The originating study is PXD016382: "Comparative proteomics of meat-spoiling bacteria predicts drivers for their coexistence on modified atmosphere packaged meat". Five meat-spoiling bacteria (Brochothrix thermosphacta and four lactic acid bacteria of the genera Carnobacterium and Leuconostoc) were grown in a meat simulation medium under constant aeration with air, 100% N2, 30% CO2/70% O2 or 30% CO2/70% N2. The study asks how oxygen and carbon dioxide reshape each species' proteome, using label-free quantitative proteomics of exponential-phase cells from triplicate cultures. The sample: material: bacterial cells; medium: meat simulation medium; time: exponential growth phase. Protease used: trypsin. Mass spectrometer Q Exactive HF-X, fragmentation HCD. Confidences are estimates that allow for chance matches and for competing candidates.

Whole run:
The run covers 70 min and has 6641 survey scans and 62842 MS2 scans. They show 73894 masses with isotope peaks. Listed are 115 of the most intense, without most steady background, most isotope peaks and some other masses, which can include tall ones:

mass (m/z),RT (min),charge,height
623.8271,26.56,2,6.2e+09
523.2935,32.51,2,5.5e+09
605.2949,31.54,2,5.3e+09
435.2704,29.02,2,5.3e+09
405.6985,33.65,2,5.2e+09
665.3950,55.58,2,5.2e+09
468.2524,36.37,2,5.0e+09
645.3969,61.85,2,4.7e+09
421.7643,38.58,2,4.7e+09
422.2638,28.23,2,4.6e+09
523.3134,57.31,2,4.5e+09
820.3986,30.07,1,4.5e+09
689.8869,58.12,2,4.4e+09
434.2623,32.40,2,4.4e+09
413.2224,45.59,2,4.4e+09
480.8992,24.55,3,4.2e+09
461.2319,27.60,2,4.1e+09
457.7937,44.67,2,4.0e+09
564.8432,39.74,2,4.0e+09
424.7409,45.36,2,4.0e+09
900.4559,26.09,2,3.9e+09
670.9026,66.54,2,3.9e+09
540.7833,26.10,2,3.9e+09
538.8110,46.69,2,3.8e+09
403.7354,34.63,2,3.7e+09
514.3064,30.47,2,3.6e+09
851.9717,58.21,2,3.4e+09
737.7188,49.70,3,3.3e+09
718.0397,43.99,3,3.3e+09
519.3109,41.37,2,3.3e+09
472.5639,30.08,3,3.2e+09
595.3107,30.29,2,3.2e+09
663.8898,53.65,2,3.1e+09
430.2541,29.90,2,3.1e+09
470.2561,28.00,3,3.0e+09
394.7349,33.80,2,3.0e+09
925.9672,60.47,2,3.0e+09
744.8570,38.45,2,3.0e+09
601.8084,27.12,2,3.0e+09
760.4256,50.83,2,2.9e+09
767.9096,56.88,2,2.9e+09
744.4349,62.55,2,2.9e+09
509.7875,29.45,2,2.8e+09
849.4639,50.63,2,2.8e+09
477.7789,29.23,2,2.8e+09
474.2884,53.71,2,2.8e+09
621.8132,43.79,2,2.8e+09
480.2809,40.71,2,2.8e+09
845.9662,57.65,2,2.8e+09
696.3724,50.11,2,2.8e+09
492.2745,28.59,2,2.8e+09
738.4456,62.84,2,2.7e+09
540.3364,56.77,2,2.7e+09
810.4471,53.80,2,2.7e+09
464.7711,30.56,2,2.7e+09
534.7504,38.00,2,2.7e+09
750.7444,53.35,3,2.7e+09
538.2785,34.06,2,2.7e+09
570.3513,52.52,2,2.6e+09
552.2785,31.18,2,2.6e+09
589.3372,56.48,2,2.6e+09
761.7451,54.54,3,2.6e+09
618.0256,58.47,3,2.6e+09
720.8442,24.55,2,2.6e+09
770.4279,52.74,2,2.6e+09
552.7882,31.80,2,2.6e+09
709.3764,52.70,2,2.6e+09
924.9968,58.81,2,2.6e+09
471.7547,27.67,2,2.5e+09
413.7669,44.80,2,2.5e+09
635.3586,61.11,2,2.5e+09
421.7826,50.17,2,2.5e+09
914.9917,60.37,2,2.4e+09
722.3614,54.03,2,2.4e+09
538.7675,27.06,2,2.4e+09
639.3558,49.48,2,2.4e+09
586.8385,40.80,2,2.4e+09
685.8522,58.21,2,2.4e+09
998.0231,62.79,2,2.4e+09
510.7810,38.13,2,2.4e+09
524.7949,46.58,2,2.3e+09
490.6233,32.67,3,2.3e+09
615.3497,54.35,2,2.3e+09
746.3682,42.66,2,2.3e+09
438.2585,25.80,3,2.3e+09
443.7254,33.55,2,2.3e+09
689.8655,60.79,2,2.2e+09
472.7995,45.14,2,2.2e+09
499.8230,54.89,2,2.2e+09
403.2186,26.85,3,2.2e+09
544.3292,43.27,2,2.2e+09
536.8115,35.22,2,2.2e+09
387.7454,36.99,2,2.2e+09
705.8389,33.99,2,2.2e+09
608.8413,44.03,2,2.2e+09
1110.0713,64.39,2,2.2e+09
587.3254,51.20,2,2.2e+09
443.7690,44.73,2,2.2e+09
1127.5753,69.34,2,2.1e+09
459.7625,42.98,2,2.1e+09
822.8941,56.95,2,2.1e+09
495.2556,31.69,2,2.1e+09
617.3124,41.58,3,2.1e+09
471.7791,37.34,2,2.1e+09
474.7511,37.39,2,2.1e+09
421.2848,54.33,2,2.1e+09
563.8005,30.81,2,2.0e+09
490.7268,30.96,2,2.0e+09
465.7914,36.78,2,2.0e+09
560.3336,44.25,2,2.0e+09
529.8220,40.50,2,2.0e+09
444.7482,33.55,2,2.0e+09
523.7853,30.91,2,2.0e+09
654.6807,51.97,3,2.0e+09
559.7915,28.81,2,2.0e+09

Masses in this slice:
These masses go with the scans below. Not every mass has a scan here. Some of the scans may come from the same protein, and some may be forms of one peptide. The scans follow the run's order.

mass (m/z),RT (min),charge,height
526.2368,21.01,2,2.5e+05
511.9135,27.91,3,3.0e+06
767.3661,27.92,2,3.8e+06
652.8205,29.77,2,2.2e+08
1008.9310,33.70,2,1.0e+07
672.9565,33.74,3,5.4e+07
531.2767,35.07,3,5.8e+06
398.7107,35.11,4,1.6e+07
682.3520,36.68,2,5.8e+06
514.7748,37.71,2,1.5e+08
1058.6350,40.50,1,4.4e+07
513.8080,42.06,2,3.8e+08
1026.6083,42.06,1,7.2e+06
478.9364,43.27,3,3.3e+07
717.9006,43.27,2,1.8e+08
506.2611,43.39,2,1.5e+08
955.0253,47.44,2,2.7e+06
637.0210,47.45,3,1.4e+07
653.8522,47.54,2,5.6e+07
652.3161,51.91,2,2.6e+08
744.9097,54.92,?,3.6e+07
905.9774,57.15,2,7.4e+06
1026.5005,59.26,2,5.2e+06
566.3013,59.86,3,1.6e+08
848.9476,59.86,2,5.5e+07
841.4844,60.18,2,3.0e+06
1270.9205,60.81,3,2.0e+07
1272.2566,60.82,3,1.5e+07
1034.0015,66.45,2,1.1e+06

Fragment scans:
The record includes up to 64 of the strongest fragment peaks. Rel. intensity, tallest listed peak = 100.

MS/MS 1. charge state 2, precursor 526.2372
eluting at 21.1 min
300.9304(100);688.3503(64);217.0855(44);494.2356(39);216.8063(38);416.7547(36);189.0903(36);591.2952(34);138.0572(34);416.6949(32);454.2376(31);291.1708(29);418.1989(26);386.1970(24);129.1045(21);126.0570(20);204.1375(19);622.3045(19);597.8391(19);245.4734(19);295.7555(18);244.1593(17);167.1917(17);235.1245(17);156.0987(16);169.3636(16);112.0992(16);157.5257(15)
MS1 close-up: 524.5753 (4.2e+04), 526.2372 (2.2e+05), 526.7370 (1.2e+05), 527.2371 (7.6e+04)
Ions assigned: 204.1375 (y_2 +GK), 291.1708 (y_3 +S), 454.2376 (y_4 +Y), 591.2952 (y_5 +H), 688.3503 (y_6 +P), 418.1989 (y_7^2+ +M[+15.9949]), 217.0855 (b_2 +SE), 129.1045 (y_1-18), 386.1970 (y_7-64^2+), 189.0903 (a_2), 494.2356 (precursor-64^2+)
Likeliest peptide: SEM[+15.9949]PHYSGK (confident)

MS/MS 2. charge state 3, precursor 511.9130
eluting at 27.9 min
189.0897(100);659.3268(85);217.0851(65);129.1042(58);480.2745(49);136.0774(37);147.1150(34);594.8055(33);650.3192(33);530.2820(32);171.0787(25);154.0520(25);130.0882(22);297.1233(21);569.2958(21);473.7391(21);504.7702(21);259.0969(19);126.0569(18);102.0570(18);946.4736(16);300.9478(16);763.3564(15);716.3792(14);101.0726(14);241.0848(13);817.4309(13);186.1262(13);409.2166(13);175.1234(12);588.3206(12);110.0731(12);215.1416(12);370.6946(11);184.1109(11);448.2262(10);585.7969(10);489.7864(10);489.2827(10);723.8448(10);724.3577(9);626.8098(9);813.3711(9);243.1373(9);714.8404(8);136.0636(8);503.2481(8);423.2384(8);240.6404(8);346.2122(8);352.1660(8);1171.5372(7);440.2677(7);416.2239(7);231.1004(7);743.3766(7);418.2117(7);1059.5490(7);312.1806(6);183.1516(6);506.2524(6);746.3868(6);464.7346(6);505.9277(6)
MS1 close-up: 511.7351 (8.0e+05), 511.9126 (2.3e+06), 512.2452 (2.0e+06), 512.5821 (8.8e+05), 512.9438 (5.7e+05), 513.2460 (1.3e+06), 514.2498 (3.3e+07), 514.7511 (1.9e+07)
Ions assigned: 147.1150 (y_1 +K), 346.2122 (y_3 +AQ), 746.3868 (y_6 +ERD), 817.4309 (y_7 +A), 409.2166 (y_7^2+), 946.4736 (y_8 +E), 473.7391 (y_8^2+), 1059.5490 (y_9 +L), 530.2820 (y_9^2+), 594.8055 (y_10^2+ +E), 659.3268 (y_11^2+ +E), 723.8448 (y_12^2+ +E), 217.0851 (b_2 +SE), 129.1042 (y_1-18), 130.0882 (y_1-17), 464.7346 (y_8-18^2+), 585.7969 (y_10-18^2+), 650.3192 (y_11-18^2+), 714.8404 (y_12-18^2+), 189.0897 (a_2), 215.1416 (int. EL-28), 231.1004 (int. EE-28), 241.0848 (int. EE-18), 243.1373 (int. EL), 259.0969 (int. EE), 101.0726 (imm. Q), 102.0570 (imm. E)
Likeliest peptide: SEEELEAERDAQK (confident)

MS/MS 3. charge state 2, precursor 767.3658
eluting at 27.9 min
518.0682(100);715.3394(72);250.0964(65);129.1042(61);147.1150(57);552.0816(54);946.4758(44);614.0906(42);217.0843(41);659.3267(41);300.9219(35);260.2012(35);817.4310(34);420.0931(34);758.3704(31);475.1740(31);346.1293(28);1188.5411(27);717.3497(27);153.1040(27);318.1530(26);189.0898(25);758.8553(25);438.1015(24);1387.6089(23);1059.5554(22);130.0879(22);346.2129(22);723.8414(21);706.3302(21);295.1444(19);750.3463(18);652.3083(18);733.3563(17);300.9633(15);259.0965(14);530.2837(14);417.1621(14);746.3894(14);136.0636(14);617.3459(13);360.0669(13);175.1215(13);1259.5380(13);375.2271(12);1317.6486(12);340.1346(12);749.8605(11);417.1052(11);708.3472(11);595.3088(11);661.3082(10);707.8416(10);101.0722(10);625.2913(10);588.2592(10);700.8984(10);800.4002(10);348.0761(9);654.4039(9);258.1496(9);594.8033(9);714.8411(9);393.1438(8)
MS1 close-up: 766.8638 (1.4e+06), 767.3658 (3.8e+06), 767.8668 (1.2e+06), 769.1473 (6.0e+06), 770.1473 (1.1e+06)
Same neutral mass as scan 2, in a different charge state and at about the same time. The peaks in common include that scan's y_6, y_7, y_8, y_9, y_9^2+, y_10^2+, y_11^2+ and y_12^2+.
Ions assigned: 147.1150 (y_1 +K), 346.2129 (y_3 +AQ), 617.3459 (y_5 +RD), 746.3894 (y_6 +E), 817.4310 (y_7 +A), 946.4758 (y_8 +E), 1059.5554 (y_9 +L), 530.2837 (y_9^2+), 594.8033 (y_10^2+ +E), 1317.6486 (y_11 +E), 659.3267 (y_11^2+), 723.8414 (y_12^2+ +E), 217.0843 (b_2 +SE), 346.1293 (b_3 +E), 475.1740 (b_4 +E), 588.2592 (b_5 +L), 1387.6089 (b_12), 129.1042 (y_1-18), 130.0879 (y_1-17), 258.1496 (y_2-17), 800.4002 (y_7-17), 714.8411 (y_12-18^2+), 715.3394 (y_12-17^2+), 189.0898 (a_2), 758.8553 (precursor-17^2+), 259.0965 (int. EE), 101.0722 (imm. Q), 595.3088 (y_10^2+ isotope)
Likeliest peptide: SEEELEAERDAQK (confident)

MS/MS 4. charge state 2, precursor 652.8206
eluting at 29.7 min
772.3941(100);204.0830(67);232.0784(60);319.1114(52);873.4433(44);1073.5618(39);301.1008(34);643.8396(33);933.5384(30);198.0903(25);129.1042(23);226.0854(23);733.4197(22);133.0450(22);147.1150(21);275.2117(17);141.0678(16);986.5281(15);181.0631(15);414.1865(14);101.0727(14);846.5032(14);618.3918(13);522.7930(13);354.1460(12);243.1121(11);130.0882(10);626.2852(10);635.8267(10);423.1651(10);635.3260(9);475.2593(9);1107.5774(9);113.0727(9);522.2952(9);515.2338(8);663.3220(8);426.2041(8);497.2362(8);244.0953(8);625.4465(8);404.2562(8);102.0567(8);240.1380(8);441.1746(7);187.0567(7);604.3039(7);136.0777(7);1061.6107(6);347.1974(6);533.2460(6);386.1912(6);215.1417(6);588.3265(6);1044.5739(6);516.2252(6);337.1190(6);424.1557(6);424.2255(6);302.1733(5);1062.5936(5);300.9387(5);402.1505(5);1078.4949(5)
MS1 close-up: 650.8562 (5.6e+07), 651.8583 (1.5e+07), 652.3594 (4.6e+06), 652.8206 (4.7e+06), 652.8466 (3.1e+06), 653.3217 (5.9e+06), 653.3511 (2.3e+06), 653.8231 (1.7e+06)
Ions assigned: 147.1150 (y_1 +K), 347.1974 (y_3 +AE), 475.2593 (y_4 +Q), 604.3039 (y_5 +E), 772.3941 (y_7 +PA), 873.4433 (y_8 +T), 986.5281 (y_9 +L), 1073.5618 (y_10 +S), 232.0784 (b_2 +C[+57.0215]A), 319.1114 (b_3 +S), 533.2460 (b_5 +LT), 129.1042 (y_1-18), 130.0882 (y_1-17), 301.1008 (b_3-18), 414.1865 (b_4-18), 515.2338 (b_5-18), 133.0450 (a_1), 204.0830 (a_2), 215.1417 (int. LT), 302.1733 (int. SLT), 426.2041 (int. PAEQ), 626.2852 (int. PAEQAE), 101.0727 (imm. Q), 102.0567 (imm. E)
Likeliest peptide: C[+57.0215]ASLTPAEQAEK (confident)

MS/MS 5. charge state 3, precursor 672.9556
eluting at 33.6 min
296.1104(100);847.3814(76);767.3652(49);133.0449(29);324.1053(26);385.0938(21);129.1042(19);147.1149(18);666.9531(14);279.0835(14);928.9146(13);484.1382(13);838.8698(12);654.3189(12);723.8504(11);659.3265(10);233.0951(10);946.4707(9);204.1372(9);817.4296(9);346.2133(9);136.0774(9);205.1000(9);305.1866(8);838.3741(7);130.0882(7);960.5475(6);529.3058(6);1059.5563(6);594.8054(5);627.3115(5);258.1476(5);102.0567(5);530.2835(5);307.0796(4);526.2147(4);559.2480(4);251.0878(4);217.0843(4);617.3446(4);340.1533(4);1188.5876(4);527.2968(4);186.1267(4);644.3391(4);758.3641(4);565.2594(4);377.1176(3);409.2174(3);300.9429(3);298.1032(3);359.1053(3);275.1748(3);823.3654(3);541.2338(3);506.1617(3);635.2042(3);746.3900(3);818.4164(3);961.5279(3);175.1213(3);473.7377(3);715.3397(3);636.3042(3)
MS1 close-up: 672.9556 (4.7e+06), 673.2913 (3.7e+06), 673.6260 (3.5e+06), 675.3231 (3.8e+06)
Relative to scan 2, this peptide measures about 483.13 Da heavier. Shared peaks include scan 2's y_7^2+, y_8, y_8^2+, y_9, y_9^2+, y_10^2+, y_11^2+ and y_12^2+.
Ions assigned: 147.1149 (y_1 +K), 275.1748 (y_2 +Q), 346.2133 (y_3 +A), 617.3446 (y_5 +RD), 746.3900 (y_6 +E), 817.4296 (y_7 +A), 409.2174 (y_7^2+), 946.4707 (y_8 +E), 473.7377 (y_8^2+), 1059.5563 (y_9 +L), 530.2835 (y_9^2+), 594.8054 (y_10^2+ +E), 659.3265 (y_11^2+ +E), 723.8504 (y_12^2+ +E), 767.3652 (y_13^2+ +S), 847.3814 (y_14^2+ +C[+57.0215]), 565.2594 (y_14^3+), 928.9146 (y_15^2+ +Y), 324.1053 (b_2 +C[+57.0215]Y), 484.1382 (b_3 +C[+57.0215]), 129.1042 (y_1-18), 130.0882 (y_1-17), 258.1476 (y_2-17), 715.3397 (y_12-17^2+), 758.3641 (y_13-18^2+), 838.3741 (y_14-18^2+), 838.8698 (y_14-17^2+), 133.0449 (a_1), 296.1104 (a_2), 666.9531 (precursor-18^3+), 217.0843 (int. SE), 359.1053 (int. C[+57.0215]SE-18), 377.1176 (int. C[+57.0215]SE), 506.1617 (int. C[+57.0215]SEE), 102.0567 (imm. E), 136.0774 (imm. Y)
Likeliest peptide: C[+57.0215]YC[+57.0215]SEEELEAERDAQK (confident)

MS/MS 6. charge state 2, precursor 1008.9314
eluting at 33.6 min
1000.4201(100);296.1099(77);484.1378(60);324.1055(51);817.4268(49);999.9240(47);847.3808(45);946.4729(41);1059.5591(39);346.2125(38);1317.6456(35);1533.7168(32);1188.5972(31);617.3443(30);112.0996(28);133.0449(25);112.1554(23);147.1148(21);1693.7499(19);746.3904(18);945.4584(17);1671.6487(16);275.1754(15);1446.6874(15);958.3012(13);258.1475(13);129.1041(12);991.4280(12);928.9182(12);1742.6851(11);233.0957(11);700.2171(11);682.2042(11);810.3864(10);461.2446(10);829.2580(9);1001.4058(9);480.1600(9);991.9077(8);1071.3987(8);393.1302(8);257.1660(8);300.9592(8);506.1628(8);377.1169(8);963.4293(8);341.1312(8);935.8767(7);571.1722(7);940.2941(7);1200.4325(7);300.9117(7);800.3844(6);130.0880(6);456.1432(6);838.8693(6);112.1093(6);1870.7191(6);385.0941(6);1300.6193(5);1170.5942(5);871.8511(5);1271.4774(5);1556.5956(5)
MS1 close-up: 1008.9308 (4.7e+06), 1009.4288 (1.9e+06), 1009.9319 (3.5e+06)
The same neutral mass as scan 5, at another charge and at about the same time. The peaks in common include that scan's y_3, y_5, y_6, y_7, y_8, y_9, y_14^2+ and y_15^2+.
Ions assigned: 147.1148 (y_1 +K), 275.1754 (y_2 +Q), 346.2125 (y_3 +A), 461.2446 (y_4 +D), 617.3443 (y_5 +R), 746.3904 (y_6 +E), 817.4268 (y_7 +A), 946.4729 (y_8 +E), 1059.5591 (y_9 +L), 1188.5972 (y_10 +E), 1317.6456 (y_11 +E), 1446.6874 (y_12 +E), 1533.7168 (y_13 +S), 1693.7499 (y_14 +C[+57.0215]), 847.3808 (y_14^2+), 928.9182 (y_15^2+ +Y), 324.1055 (b_2 +C[+57.0215]Y), 484.1378 (b_3 +C[+57.0215]), 571.1722 (b_4 +S), 700.2171 (b_5 +E), 829.2580 (b_6 +E), 958.3012 (b_7 +E), 1071.3987 (b_8 +L), 1200.4325 (b_9 +E), 1271.4774 (b_10 +A), 1671.6487 (b_13 +ERD), 1742.6851 (b_14 +A), 871.8511 (b_14^2+), 935.8767 (b_15^2+ +Q), 129.1041 (y_1-18), 130.0880 (y_1-17), 257.1660 (y_2-18), 258.1475 (y_2-17), 1170.5942 (y_10-18), 1300.6193 (y_11-17), 838.8693 (y_14-17^2+), 682.2042 (b_5-18), 940.2941 (b_7-18), 133.0449 (a_1), 296.1099 (a_2), 456.1432 (a_3), 999.9240 (precursor-18^2+), 1000.4201 (precursor-17^2+), 377.1169 (int. C[+57.0215]SE), 506.1628 (int. C[+57.0215]SEE)
Likeliest peptide: C[+57.0215]YC[+57.0215]SEEELEAERDAQK (confident)

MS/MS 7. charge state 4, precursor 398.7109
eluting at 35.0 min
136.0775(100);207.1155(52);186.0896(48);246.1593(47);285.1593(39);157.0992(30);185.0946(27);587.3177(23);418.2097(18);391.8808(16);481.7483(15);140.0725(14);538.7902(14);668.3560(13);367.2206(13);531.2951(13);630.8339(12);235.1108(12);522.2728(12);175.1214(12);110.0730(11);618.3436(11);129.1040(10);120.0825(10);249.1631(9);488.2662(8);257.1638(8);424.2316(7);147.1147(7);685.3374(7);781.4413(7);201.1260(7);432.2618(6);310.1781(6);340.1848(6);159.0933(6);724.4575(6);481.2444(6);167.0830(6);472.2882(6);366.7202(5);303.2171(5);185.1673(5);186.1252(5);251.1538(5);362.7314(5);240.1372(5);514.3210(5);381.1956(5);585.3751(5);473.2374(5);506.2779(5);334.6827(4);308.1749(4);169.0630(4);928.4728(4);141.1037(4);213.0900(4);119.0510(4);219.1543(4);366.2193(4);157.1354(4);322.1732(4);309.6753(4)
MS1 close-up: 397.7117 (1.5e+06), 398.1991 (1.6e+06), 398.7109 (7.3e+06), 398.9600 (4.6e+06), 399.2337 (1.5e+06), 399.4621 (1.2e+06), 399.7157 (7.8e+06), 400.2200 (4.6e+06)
Ions assigned: 175.1214 (y_1 +R), 246.1593 (y_2 +A), 418.2097 (y_4 +GN[+0.9840]), 531.2951 (y_5 +I), 668.3560 (y_6 +H), 334.6827 (y_6^2+), 781.4413 (y_7 +L), 488.2662 (y_9^2+ +GH), 538.7902 (y_10^2+ +T), 587.3177 (y_11^2+ +P), 391.8808 (y_11^3+), 630.8339 (y_12^2+ +S), 340.1848 (y_13^4+ +P), 235.1108 (b_2 +YA), 473.2374 (b_14^3+), 207.1155 (a_2), 157.0992 (int. PS-28), 167.0830 (int. PS-18), 185.0946 (int. PS), 251.1538 (int. HL), 308.1749 (int. GHL), 506.2779 (int. PTGHL), 110.0730 (imm. H), 136.0775 (imm. Y)
Likeliest peptide: YAPSPTGHLHIGN[+0.9840]AR (confident)

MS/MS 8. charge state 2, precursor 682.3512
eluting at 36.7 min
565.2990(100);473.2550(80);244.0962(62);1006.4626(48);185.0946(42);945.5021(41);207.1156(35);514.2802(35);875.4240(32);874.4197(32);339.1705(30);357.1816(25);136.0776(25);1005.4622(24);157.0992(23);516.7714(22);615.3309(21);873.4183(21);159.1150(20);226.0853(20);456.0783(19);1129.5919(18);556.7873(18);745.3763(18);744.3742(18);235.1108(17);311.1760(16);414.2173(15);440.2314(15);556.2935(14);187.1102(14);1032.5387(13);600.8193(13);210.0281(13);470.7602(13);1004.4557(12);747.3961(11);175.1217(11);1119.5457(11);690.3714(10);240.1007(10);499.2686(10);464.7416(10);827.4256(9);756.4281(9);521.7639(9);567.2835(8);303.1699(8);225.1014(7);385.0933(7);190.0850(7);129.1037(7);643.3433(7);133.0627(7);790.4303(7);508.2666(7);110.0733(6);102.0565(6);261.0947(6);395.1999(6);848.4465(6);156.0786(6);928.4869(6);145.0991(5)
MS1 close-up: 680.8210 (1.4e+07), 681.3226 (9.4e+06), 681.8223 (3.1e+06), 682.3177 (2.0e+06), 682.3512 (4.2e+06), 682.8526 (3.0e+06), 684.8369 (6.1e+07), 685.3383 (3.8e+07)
Compared with scan 7, the neutral mass is about 228.13 Da lighter. The peaks in common include scan 7's b_2. Shifted by that mass, divided by the ion's charge: scan 7's y_4 to 190.0850 (y_2 here), y_5 to 303.1699 (y_3 here), y_6 to 440.2314 (y_4 here), y_11^2+ to 473.2550 (y_9^2+ here), y_12^2+ to 516.7714 (y_10^2+ here).
Ions assigned: 133.0627 (y_1 +N), 190.0850 (y_2 +G), 303.1699 (y_3 +I), 440.2314 (y_4 +H), 690.3714 (y_6 +HL), 747.3961 (y_7 +G), 848.4465 (y_8 +T), 945.5021 (y_9 +P), 473.2550 (y_9^2+), 1032.5387 (y_10 +S), 516.7714 (y_10^2+), 1129.5919 (y_11 +P), 565.2990 (y_11^2+), 600.8193 (y_12^2+ +A), 235.1108 (b_2 +YA), 464.7416 (y_9-17^2+), 556.2935 (y_11-18^2+), 556.7873 (y_11-17^2+), 207.1156 (a_2), 643.3433 (int. PTGHLH), 110.0733 (imm. H), 136.0776 (imm. Y)
Likeliest peptide: YAPSPTGHLHIGN (confident)

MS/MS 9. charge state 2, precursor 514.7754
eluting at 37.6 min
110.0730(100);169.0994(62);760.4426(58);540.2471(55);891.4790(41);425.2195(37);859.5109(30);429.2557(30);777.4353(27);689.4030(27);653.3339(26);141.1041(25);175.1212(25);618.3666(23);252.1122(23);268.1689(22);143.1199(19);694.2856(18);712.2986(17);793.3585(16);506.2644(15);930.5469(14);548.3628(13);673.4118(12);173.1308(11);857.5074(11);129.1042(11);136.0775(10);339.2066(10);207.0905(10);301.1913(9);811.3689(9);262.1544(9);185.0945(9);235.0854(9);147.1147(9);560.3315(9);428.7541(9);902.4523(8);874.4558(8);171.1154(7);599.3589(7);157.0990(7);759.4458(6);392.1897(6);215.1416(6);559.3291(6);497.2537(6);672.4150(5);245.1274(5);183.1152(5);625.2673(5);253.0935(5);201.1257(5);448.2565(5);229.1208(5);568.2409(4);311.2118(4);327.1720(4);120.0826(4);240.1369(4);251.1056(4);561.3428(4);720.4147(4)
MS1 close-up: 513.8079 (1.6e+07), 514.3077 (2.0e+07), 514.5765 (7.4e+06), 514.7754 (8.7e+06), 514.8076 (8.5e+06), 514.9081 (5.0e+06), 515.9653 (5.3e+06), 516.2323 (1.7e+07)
Ions assigned: 175.1212 (y_1 +R), 548.3628 (y_4 +FIL), 720.4147 (y_6 +GD), 777.4353 (y_7 +G), 891.4790 (y_8 +N), 252.1122 (b_2 +HN), 874.4558 (y_8-17), 235.0854 (b_2-17), 506.2644 (precursor-17^2+), 110.0730 (imm. H), 120.0826 (imm. F)
Likeliest peptide: HNGGDFILR (confident)
Probably co-isolated: AVPSLGANVAK, charge 2, m/z 513.81; its peaks: 147.1147 (y_1), 171.1154 (b_2), 268.1689 (b_3), 559.3291 (y_6), 672.4150 (y_7), 759.4458 (y_8)

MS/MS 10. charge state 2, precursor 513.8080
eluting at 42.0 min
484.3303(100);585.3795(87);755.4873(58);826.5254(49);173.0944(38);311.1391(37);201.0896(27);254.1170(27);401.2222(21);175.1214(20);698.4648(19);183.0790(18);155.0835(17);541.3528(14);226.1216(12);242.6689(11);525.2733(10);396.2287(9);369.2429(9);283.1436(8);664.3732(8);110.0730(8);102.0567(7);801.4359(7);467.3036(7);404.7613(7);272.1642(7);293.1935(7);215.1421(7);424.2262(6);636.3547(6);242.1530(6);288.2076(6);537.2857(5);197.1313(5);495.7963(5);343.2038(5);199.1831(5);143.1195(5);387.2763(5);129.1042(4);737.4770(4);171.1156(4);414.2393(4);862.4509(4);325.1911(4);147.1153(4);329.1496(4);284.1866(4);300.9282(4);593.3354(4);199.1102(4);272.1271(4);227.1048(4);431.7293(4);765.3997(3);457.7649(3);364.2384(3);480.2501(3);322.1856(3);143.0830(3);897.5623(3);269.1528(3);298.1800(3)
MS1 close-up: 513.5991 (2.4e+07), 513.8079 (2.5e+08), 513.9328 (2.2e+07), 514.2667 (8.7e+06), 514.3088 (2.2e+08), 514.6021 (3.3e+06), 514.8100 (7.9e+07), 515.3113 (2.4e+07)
Ions assigned: 175.1214 (y_1 +R), 288.2076 (y_2 +I), 387.2763 (y_3 +V), 484.3303 (y_4 +P), 585.3795 (y_5 +T), 293.1935 (y_5^2+), 698.4648 (y_6 +L), 755.4873 (y_7 +G), 826.5254 (y_8 +A), 897.5623 (y_9 +A), 201.0896 (b_2 +EA), 272.1271 (b_3 +A), 329.1496 (b_4 +G), 467.3036 (y_4-17), 284.1866 (y_5-18^2+), 737.4770 (y_7-18), 369.2429 (y_7-18^2+), 404.7613 (y_8-18^2+), 183.0790 (b_2-18), 254.1170 (b_3-18), 311.1391 (b_4-18), 424.2262 (b_5-18), 525.2733 (b_6-18), 102.0567 (a_1), 173.0944 (a_2), 143.0830 (int. AA), 143.1195 (int. GL-28), 171.1156 (int. GL), 197.1313 (int. PV), 199.1102 (int. TP), 215.1421 (int. LT), 242.1530 (int. AGL), 272.1642 (int. GLT), 298.1800 (int. TPV), 343.2038 (int. AGLT)
Likeliest peptide: EAAGLTPVIR (confident)
Probably co-isolated: LLHAIFGEK, charge 2, m/z 514.31; its peaks: 147.1153 (y_1), 364.2384 (b_3), 480.2501 (y_4), 593.3354 (y_5), 664.3732 (y_6), 801.4359 (y_7)

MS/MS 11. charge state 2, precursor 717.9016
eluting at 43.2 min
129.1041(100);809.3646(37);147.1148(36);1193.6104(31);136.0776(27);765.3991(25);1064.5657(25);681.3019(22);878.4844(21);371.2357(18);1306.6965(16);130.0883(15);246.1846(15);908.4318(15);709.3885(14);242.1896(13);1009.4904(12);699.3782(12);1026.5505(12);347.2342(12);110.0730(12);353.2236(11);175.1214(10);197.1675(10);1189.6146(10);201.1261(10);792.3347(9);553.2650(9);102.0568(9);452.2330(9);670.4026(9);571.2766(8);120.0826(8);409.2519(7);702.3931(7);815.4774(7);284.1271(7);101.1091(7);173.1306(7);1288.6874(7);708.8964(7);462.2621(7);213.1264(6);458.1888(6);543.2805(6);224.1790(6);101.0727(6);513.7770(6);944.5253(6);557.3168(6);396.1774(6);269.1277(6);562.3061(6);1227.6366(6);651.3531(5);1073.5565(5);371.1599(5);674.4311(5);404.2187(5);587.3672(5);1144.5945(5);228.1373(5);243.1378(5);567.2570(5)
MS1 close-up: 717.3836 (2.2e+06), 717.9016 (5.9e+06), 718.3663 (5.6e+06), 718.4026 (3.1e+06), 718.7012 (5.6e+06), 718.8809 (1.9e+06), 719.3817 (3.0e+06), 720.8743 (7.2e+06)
Ions assigned: 147.1148 (y_1 +K), 246.1846 (y_2 +V), 409.2519 (y_3 +Y), 651.3531 (y_5 +NQ), 765.3991 (y_6 +N), 878.4844 (y_7 +I), 1064.5657 (y_8 +W), 1193.6104 (y_9 +E), 1306.6965 (y_10 +L), 242.1896 (b_2 +KL), 371.2357 (b_3 +E), 557.3168 (b_4 +W), 670.4026 (b_5 +I), 1026.5505 (b_8 +NNQ), 513.7770 (b_8^2+), 1189.6146 (b_9 +Y), 1288.6874 (b_10 +V), 129.1041 (y_1-18), 130.0883 (y_1-17), 224.1790 (b_2-18), 353.2236 (b_3-18), 101.1091 (a_1), 708.8964 (precursor-18^2+), 709.3885 (precursor-17^2+), 228.1373 (int. IN), 243.1378 (int. LE), 101.0727 (imm. Q), 102.0568 (imm. E), 136.0776 (imm. Y)
Likeliest peptide: KLEWINNQYVK (confident)
Probably co-isolated: KPYVVNIEEATVQNDNYR, charge 3, m/z 718.04; its peaks: 175.1214 (y_1), 452.2330 (y_3), 567.2570 (y_4), 587.3672 (b_5), 681.3019 (y_5), 809.3646 (y_6), 908.4318 (y_7)

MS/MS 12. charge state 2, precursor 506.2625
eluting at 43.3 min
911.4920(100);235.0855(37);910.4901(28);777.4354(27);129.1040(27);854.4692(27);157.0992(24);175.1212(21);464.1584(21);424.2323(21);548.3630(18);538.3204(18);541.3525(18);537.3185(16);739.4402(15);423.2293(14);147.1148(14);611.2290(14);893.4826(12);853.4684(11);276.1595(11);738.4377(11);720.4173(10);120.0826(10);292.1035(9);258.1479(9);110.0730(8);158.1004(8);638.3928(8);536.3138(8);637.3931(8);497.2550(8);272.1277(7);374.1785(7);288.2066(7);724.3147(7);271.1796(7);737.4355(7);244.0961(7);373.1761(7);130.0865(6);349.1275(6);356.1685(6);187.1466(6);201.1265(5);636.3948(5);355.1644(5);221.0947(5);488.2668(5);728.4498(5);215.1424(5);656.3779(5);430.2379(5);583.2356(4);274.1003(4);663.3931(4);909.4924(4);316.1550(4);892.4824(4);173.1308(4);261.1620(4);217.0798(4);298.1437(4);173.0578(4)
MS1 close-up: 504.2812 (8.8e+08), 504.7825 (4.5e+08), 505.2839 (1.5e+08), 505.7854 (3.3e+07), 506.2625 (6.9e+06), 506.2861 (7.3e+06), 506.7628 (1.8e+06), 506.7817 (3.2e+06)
Against scan 9, this peptide measures about 17.03 Da lighter. Recurring here: that scan's y_1, y_4, y_6 and y_7. Shifted by that mass: that scan's b_2 to 235.0855.
Ions assigned: 175.1212 (y_1 +R), 288.2066 (y_2 +L), 548.3630 (y_4 +FI), 663.3931 (y_5 +D), 720.4173 (y_6 +G), 777.4354 (y_7 +G), 235.0855 (b_2 +HN[-17.0265]), 349.1275 (b_4 +GG), 464.1584 (b_5 +D), 611.2290 (b_6 +F), 724.3147 (b_7 +I), 271.1796 (y_2-17), 274.1003 (b_3-18), 583.2356 (a_6), 497.2550 (precursor-18^2+), 110.0730 (imm. H), 120.0826 (imm. F)
Likeliest peptide: HN[-17.0265]GGDFILR (leaning)

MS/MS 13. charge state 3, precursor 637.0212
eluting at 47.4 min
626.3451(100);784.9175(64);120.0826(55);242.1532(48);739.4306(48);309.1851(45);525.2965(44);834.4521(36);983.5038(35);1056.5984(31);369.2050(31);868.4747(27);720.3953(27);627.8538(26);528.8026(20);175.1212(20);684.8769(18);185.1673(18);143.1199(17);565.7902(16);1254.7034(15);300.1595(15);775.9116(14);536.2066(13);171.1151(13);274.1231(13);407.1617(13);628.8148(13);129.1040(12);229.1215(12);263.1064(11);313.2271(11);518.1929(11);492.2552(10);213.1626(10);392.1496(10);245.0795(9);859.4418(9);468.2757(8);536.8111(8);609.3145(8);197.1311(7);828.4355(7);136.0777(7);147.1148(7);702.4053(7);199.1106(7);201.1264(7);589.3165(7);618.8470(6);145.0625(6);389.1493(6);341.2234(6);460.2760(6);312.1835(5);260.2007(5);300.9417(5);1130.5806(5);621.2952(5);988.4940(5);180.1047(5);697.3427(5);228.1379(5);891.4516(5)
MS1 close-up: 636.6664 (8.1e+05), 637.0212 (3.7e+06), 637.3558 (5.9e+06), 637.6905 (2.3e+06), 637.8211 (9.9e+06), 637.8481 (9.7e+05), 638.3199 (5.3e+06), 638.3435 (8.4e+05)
Ions assigned: 175.1212 (y_1 +R), 460.2760 (y_3 +WV), 589.3165 (y_4 +E), 702.4053 (y_5 +I), 1056.5984 (y_8 +PEK), 528.8026 (y_8^2+), 1254.7034 (y_10 +PT), 627.8538 (y_10^2+), 684.8769 (y_11^2+ +N), 720.3953 (y_12^2+ +A), 784.9175 (y_13^2+ +E), 834.4521 (y_14^2+ +V), 242.1532 (b_3 +AGL), 341.2234 (b_4 +V), 618.8470 (y_10-18^2+), 775.9116 (y_13-18^2+), 313.2271 (a_4), 300.1595 (int. VEA)
Likeliest peptide: AGLVEANPTPEKIEWVR (confident)

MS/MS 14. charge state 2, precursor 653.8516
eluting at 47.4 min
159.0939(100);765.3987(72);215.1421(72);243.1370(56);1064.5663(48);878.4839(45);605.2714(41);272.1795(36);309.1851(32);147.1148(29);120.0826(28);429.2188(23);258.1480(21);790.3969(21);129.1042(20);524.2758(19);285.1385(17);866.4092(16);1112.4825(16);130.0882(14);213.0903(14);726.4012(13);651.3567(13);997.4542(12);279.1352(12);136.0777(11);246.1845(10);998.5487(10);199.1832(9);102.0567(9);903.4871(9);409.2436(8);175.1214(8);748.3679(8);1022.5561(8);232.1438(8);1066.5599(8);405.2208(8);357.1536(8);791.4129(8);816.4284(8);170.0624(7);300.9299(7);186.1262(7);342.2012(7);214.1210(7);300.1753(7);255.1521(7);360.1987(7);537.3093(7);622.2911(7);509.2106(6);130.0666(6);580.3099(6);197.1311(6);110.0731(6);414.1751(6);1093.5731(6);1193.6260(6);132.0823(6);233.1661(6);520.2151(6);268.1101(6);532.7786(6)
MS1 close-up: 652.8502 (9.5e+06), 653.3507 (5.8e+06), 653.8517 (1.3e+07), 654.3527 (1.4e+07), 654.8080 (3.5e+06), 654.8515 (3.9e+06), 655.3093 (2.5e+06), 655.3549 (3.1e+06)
Relative to scan 11, the neutral mass is about 128.10 Da lighter. Recurring here: that scan's y_1, y_2, y_5, y_6, y_7 and y_8. Shifted by that mass: scan 11's b_3 to 243.1370 (b_2 here), b_4 to 429.2188 (b_3 here).
Ions assigned: 147.1148 (y_1 +K), 246.1845 (y_2 +V), 537.3093 (y_4 +QY), 651.3567 (y_5 +N), 765.3987 (y_6 +N), 878.4839 (y_7 +I), 1064.5663 (y_8 +W), 243.1370 (b_2 +LE), 429.2188 (b_3 +W), 129.1042 (y_1-18), 130.0882 (y_1-17), 748.3679 (y_6-17), 524.2758 (y_8-17^2+), 215.1421 (a_2), 272.1795 (int. WI-28), 300.1753 (int. WI), 357.1536 (int. NNQ), 102.0567 (imm. E), 136.0777 (imm. Y), 159.0939 (imm. W)
Likeliest peptide: LEWINNQYVK (confident)

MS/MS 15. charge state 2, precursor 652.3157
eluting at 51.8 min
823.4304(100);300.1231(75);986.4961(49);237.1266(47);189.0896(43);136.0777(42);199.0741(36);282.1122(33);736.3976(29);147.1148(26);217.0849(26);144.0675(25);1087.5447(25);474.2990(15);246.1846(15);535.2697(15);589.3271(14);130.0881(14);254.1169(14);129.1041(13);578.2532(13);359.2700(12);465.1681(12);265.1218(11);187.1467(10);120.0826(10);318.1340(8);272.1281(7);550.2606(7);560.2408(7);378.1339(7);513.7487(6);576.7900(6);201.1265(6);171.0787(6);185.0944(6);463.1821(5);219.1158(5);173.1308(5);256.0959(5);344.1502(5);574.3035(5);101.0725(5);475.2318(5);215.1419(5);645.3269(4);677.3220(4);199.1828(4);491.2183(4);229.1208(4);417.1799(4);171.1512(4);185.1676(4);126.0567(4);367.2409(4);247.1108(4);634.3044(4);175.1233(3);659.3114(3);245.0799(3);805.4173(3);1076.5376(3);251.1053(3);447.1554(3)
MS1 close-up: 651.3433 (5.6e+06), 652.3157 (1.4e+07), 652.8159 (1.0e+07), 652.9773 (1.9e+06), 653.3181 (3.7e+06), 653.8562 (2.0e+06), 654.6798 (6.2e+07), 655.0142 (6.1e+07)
Ions assigned: 147.1148 (y_1 +K), 246.1846 (y_2 +V), 359.2700 (y_3 +L), 474.2990 (y_4 +D), 589.3271 (y_5 +D), 736.3976 (y_6 +F), 823.4304 (y_7 +S), 986.4961 (y_8 +Y), 1087.5447 (y_9 +T), 217.0849 (b_2 +DT), 318.1340 (b_3 +T), 129.1041 (y_1-18), 130.0881 (y_1-17), 805.4173 (y_7-18), 535.2697 (y_9-18^2+), 199.0741 (b_2-18), 300.1231 (b_3-18), 189.0896 (a_2), 201.1265 (int. DL-28), 229.1208 (int. DL), 237.1266 (int. TY-28), 247.1108 (int. TY-18), 251.1053 (int. YS), 265.1218 (int. TY), 344.1502 (int. DDL), 378.1339 (int. FDD), 465.1681 (int. SFDD), 491.2183 (int. FDDL), 120.0826 (imm. F), 136.0777 (imm. Y)
Likeliest peptide: DTTYSFDDLVK (confident)

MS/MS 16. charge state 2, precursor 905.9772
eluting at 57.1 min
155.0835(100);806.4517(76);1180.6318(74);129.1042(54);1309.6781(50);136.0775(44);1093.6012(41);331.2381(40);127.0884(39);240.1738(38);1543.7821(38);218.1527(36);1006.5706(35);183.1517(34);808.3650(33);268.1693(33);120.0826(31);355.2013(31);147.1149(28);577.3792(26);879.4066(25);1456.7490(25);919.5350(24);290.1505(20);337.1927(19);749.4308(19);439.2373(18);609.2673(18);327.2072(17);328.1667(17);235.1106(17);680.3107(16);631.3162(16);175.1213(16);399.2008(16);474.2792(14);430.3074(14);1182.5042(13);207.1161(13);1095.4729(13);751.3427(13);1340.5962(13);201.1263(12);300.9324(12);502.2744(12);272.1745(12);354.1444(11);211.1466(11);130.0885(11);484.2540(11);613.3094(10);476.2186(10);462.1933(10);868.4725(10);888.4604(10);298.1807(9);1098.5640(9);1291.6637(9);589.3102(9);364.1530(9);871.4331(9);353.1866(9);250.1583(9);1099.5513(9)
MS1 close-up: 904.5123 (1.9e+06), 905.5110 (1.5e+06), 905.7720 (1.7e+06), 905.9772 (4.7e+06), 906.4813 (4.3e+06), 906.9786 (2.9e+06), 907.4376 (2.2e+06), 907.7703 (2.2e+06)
Ions assigned: 147.1149 (y_1 +K), 218.1527 (y_2 +A), 331.2381 (y_3 +I), 430.3074 (y_4 +V), 577.3792 (y_5 +F), 749.4308 (y_7 +GD), 806.4517 (y_8 +G), 919.5350 (y_9 +I), 1006.5706 (y_10 +S), 1093.6012 (y_11 +S), 1180.6318 (y_12 +S), 1309.6781 (y_13 +E), 1456.7490 (y_14 +F), 1543.7821 (y_15 +S), 155.0835 (b_2 +GP), 268.1693 (b_3 +I), 355.2013 (b_4 +S), 502.2744 (b_5 +F), 631.3162 (b_6 +E), 129.1042 (y_1-18), 130.0885 (y_1-17), 201.1263 (y_2-17), 1291.6637 (y_13-18), 250.1583 (b_3-18), 337.1927 (b_4-18), 613.3094 (b_6-18), 127.0884 (a_2), 240.1738 (a_3), 327.2072 (a_4), 474.2792 (a_5), 183.1517 (int. PI-28), 207.1161 (int. SF-28), 211.1466 (int. PI), 235.1106 (int. SF), 298.1807 (int. PIS), 364.1530 (int. SFE), 120.0826 (imm. F)
Likeliest peptide: GPISFESSSIGGDFVIAK (confident)

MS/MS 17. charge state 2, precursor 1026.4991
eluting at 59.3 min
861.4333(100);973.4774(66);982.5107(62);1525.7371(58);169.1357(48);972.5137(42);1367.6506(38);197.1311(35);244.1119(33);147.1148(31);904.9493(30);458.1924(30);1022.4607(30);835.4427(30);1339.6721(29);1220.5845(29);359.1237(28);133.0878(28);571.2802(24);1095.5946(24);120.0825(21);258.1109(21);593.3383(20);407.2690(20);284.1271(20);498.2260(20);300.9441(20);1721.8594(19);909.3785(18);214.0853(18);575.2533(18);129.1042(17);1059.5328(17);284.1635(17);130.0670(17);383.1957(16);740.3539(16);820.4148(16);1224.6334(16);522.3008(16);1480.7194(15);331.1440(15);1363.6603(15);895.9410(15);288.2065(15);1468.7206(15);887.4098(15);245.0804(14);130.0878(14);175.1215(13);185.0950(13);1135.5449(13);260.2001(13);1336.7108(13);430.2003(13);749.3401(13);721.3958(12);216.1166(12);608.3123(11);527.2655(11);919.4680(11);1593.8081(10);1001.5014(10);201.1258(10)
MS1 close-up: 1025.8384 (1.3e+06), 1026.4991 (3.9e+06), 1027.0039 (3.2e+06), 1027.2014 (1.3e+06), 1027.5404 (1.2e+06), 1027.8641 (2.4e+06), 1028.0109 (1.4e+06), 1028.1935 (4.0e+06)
Ions assigned: 147.1148 (y_1 +K), 260.2001 (y_2 +I), 407.2690 (y_3 +F), 522.3008 (y_4 +D), 593.3383 (y_5 +A), 721.3958 (y_6 +Q), 835.4427 (y_7 +N), 982.5107 (y_8 +F), 1095.5946 (y_9 +I), 1224.6334 (y_10 +E), 1339.6721 (y_11 +D), 1468.7206 (y_12 +E), 1525.7371 (y_13 +G), 1721.8594 (y_15 +PV), 861.4333 (y_15^2+), 904.9493 (y_16^2+ +S), 244.1119 (b_2 +GW), 331.1440 (b_3 +S), 527.2655 (b_5 +PV), 129.1042 (y_1-18), 130.0878 (y_1-17), 895.9410 (y_16-18^2+), 216.1166 (a_2), 169.1357 (int. PV-28), 185.0950 (int. SP), 197.1311 (int. PV), 245.0804 (int. ED), 284.1635 (int. SPV), 383.1957 (int. PVGE), 498.2260 (int. PVGED), 120.0825 (imm. F)
Likeliest peptide: GWSPVGEDEIFNQADFIK (confident)

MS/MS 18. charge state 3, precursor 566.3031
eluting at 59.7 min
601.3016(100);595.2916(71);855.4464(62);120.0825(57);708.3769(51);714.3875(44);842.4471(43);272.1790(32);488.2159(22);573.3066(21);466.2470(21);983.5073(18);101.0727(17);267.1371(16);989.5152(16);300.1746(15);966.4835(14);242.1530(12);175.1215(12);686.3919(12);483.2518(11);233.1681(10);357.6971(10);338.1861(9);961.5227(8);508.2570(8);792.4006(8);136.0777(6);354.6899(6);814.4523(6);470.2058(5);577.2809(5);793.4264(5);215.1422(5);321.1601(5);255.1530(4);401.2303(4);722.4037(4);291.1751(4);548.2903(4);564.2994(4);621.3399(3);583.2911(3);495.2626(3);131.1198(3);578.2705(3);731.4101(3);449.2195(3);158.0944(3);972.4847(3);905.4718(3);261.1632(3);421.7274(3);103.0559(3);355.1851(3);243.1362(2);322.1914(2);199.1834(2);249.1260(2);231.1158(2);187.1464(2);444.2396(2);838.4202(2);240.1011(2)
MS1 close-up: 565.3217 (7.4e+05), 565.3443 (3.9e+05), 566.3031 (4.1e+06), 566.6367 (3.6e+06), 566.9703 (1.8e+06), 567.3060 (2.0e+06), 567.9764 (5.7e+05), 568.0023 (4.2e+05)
Ions assigned: 175.1215 (y_1 +R), 338.1861 (y_2 +Y), 466.2470 (y_3 +Q), 595.2916 (y_4 +E), 708.3769 (y_5 +I), 354.6899 (y_5^2+), 855.4464 (y_6 +F), 983.5073 (y_7 +Q), 488.2159 (b_4), 601.3016 (b_5 +I), 714.3875 (b_6 +L), 357.6971 (b_6^2+), 842.4471 (b_7 +Q), 421.7274 (b_7^2+), 989.5152 (b_8 +F), 495.2626 (b_8^2+), 158.0944 (y_1-17), 321.1601 (y_2-17), 449.2195 (y_3-17), 577.2809 (y_4-18), 838.4202 (y_6-17), 966.4835 (y_7-17), 483.2518 (y_7-18^2+), 470.2058 (b_4-18), 583.2911 (b_5-18), 972.4847 (b_8-17), 573.3066 (a_5), 686.3919 (a_6), 814.4523 (a_7), 961.5227 (a_8), 215.1422 (int. IE-28), 233.1681 (int. FI-28), 242.1530 (int. LQ), 243.1362 (int. IE), 261.1632 (int. FI), 101.0727 (imm. Q), 120.0825 (imm. F), 136.0777 (imm. Y)
Likeliest peptide: RDESILQFIEQYR (confident)

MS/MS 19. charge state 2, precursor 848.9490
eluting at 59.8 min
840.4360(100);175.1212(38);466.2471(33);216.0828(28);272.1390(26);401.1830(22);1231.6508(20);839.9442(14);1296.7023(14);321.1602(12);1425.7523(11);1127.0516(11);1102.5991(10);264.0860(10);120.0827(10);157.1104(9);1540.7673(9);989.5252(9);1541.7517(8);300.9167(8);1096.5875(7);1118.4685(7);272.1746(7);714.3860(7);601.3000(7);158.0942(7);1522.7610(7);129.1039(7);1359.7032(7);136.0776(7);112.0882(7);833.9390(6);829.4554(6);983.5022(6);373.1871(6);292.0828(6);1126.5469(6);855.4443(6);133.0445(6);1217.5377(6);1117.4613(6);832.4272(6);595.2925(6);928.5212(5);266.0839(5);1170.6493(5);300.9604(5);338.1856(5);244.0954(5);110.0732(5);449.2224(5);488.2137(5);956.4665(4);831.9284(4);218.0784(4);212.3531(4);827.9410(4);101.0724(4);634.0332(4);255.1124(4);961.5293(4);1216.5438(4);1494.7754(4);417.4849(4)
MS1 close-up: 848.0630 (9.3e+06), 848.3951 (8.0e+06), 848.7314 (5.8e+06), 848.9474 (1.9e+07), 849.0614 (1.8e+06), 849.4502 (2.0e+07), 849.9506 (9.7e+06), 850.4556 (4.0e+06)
Same neutral mass as scan 18, in a different charge state and at about the same time. The peaks in common include scan 18's b_6, b_8, y_1, y_2, y_3, y_4, y_6 and y_7.
Ions assigned: 175.1212 (y_1 +R), 338.1856 (y_2 +Y), 466.2471 (y_3 +Q), 595.2925 (y_4 +E), 855.4443 (y_6 +FI), 983.5022 (y_7 +Q), 1096.5875 (y_8 +L), 1296.7023 (y_10 +SI), 1425.7523 (y_11 +E), 1540.7673 (y_12 +D), 272.1390 (b_2 +RD), 401.1830 (b_3 +E), 488.2137 (b_4 +S), 601.3000 (b_5 +I), 714.3860 (b_6 +L), 989.5252 (b_8 +QF), 1102.5991 (b_9 +I), 1231.6508 (b_10 +E), 1359.7032 (b_11 +Q), 1522.7610 (b_12 +Y), 157.1104 (y_1-18), 158.0942 (y_1-17), 321.1602 (y_2-17), 449.2224 (y_3-17), 255.1124 (b_2-17), 373.1871 (a_3), 1494.7754 (a_12), 839.9442 (precursor-18^2+), 840.4360 (precursor-17^2+), 101.0724 (imm. Q), 112.0882 (imm. R-17), 120.0827 (imm. F), 136.0776 (imm. Y)
Likeliest peptide: RDESILQFIEQYR (confident)

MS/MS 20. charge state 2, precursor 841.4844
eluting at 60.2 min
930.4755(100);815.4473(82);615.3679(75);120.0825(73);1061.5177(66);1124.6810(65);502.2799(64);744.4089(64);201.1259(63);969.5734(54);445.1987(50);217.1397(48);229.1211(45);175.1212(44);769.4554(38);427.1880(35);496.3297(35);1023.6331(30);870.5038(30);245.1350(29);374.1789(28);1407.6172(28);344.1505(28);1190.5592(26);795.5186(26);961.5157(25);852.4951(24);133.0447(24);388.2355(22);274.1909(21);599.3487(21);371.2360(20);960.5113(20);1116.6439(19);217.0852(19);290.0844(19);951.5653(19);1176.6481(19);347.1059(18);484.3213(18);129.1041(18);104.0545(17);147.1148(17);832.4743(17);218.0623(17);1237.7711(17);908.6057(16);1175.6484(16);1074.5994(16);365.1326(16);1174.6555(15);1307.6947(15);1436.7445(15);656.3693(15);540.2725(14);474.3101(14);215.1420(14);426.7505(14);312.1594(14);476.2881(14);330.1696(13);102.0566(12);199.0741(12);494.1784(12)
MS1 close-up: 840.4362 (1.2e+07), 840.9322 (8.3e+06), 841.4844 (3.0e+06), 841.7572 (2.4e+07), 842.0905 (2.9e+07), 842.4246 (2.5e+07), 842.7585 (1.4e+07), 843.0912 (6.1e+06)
Ions assigned: 147.1148 (y_1 +K), 496.3297 (y_4 +HLV), 795.5186 (y_7 +SLV), 908.6057 (y_8 +L), 1023.6331 (y_9 +D), 1124.6810 (y_10 +T), 1237.7711 (y_11 +L), 229.1211 (b_2 +DL), 344.1505 (b_3 +D), 445.1987 (b_4 +T), 129.1041 (y_1-18), 427.1880 (b_4-18), 540.2725 (b_5-18), 201.1259 (a_2), 832.4743 (precursor-18^2+), 312.1594 (int. LDT-18), 330.1696 (int. LDT)
Likeliest peptide: DLDTLTDLSLVHLVK (confident)

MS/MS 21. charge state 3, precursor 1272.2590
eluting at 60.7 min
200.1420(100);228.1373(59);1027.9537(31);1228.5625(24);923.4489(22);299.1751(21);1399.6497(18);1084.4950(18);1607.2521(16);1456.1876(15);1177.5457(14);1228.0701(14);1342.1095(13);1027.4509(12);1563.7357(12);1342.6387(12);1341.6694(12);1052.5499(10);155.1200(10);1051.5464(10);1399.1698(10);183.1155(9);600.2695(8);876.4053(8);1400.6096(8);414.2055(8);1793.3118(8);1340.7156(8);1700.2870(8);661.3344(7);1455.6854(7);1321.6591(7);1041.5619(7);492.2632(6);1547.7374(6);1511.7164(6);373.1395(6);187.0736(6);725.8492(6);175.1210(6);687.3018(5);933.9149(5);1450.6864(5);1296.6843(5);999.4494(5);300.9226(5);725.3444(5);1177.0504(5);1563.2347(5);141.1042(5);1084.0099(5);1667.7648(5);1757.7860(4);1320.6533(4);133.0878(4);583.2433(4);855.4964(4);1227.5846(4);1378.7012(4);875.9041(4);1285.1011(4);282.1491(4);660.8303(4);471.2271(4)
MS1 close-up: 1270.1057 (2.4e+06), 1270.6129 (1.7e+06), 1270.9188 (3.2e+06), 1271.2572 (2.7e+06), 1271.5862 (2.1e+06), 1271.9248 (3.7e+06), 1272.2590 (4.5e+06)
Ions assigned: 175.1210 (y_1 +R), 492.2632 (y_4 +GPY), 923.4489 (y_8), 1051.5464 (y_9 +K), 1320.6533 (y_12 +GPD), 660.8303 (y_12^2+), 725.3444 (y_13^2+ +E), 875.9041 (y_15^2+ +WD), 1027.4509 (y_18^2+ +GMD), 1228.5625 (y_21^2+ +SW[+15.9949]L), 1285.1011 (y_22^2+ +L), 1342.1095 (y_23^2+ +N), 1456.1876 (y_25^2+ +LD), 1563.7357 (y_27^2+ +SQ), 1607.2521 (y_28^2+ +S), 1700.2870 (y_30^2+ +GE), 1757.7860 (y_31^2+ +D), 1793.3118 (y_32^2+ +A), 228.1373 (b_2 +NI), 299.1751 (b_3 +A), 414.2055 (b_4 +D), 471.2271 (b_5 +G), 600.2695 (b_6 +E), 687.3018 (b_7 +S), 282.1491 (b_3-17), 583.2433 (b_6-17), 200.1420 (a_2), 187.0736 (int. AD), 373.1395 (int. ADGE), 661.3344 (y_12^2+ isotope), 725.8492 (y_13^2+ isotope), 876.4053 (y_15^2+ isotope), 1027.9537 (y_18^2+ isotope), 1052.5499 (y_9 isotope), 1321.6591 (y_12 isotope)
Likeliest peptide: NIADGESSQLDNLSW[+15.9949]LGMDWDEGPDKPGNYGPYR with an M+2 precursor (leaning); alternatively NIADGESSQLDNLSWLGM[+15.9949]DWDEGPDKPGNYGPYR with an M+2 precursor (doubtful)
These differ only in where the modification sits.

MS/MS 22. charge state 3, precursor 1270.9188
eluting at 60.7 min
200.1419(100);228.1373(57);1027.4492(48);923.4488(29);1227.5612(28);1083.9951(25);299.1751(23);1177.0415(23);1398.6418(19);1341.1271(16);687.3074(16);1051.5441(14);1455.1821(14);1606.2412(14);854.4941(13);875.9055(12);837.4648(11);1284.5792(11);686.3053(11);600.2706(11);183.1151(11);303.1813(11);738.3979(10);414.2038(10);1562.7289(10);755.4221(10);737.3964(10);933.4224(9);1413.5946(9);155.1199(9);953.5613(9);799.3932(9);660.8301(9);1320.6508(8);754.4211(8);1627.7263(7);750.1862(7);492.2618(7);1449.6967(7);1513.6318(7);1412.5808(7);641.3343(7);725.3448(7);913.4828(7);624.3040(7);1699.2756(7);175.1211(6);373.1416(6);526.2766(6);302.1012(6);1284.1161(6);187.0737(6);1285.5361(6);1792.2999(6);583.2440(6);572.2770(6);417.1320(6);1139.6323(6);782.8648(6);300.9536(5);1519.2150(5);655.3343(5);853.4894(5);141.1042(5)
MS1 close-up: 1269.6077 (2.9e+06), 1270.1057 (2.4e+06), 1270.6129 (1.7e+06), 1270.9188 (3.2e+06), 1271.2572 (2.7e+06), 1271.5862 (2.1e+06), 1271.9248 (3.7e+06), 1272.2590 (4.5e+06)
Ions assigned: -
Likeliest peptide: not identified

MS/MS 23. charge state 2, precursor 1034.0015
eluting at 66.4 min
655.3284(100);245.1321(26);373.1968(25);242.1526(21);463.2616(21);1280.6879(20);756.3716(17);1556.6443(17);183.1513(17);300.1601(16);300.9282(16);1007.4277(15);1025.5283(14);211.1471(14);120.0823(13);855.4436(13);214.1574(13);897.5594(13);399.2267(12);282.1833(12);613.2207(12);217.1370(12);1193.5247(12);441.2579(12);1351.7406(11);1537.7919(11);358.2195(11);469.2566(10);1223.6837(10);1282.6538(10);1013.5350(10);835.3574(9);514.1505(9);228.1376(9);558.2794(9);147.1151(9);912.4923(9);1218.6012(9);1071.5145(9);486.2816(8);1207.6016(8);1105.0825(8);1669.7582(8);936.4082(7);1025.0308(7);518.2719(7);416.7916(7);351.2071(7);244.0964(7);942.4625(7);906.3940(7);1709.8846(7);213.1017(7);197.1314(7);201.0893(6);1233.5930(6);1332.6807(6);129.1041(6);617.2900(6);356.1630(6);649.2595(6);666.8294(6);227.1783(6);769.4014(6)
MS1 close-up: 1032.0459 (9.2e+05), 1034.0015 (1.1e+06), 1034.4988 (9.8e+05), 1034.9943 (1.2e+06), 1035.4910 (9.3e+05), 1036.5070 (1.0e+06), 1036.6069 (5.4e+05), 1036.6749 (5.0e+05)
Ions assigned: 213.1017 (y_2 +GH), 558.2794 (y_5 +PTF), 655.3284 (y_6 +P), 756.3716 (y_7 +T), 942.4625 (y_8 +W), 1071.5145 (y_9 +E), 242.1526 (b_2 +QL), 373.1968 (b_3 +M), 486.2816 (b_4 +I), 469.2566 (b_4-17), 214.1574 (a_2), 358.2195 (int. LMI), 120.0823 (imm. F)
Likeliest peptide: QLMIYEAFEWTPPTFGH (fairly confident)

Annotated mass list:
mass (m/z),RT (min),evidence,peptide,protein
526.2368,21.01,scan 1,SEM[+15.9949]PHYSGK,gltX
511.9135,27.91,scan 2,SEEELEAERDAQK,gltX
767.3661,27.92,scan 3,SEEELEAERDAQK,gltX
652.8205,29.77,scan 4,C[+57.0215]ASLTPAEQAEK,gltX
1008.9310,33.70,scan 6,C[+57.0215]YC[+57.0215]SEEELEAERDAQK,gltX
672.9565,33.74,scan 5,C[+57.0215]YC[+57.0215]SEEELEAERDAQK,gltX
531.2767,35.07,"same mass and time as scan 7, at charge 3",YAPSPTGHLHIGN[+0.9840]AR,gltX
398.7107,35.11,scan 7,YAPSPTGHLHIGN[+0.9840]AR,gltX
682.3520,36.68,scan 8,YAPSPTGHLHIGN,gltX
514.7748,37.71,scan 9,HNGGDFILR,gltX
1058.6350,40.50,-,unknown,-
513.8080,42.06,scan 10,EAAGLTPVIR,gltX
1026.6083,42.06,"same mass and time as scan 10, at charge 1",EAAGLTPVIR,gltX
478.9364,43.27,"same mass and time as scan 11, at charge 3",KLEWINNQYVK,gltX
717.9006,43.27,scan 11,KLEWINNQYVK,gltX
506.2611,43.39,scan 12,HN[-17.0265]GGDFILR (uncertain),"gltX, if the peptide is right"
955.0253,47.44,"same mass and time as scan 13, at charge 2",AGLVEANPTPEKIEWVR,gltX
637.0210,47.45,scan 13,AGLVEANPTPEKIEWVR,gltX
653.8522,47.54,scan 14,LEWINNQYVK,gltX
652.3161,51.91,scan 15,DTTYSFDDLVK,gltX
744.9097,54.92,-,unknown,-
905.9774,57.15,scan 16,GPISFESSSIGGDFVIAK,gltX
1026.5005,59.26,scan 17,GWSPVGEDEIFNQADFIK,gltX
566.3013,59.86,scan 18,RDESILQFIEQYR,gltX
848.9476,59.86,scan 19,RDESILQFIEQYR,gltX
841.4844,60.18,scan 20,DLDTLTDLSLVHLVK,gltX
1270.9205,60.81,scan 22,unknown,-
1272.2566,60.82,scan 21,NIADGESSQLDNLSW[+15.9949]LGMDWDEGPDKPGNYGPYR with an M+2 precursor (site uncertain),gltX
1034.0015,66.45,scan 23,QLMIYEAFEWTPPTFGH,gltX

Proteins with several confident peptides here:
- Scans 1, 2, 3, 4, 5, 6, 7, 8, 9, 10, 11, 13, 14, 15, 16, 17, 18, 19, 20, 21 and 23: 18 peptides of Glutamate--tRNA ligase (gltX, A0AAW9K4M5). These scans cover residues 9-23, 34-42, 51-84, 108-123, 126-156, 162-190, 226-242, 258-270, 287-304, 322-332 and 335-366 of its 490 residues. Scan 12 may belong here too.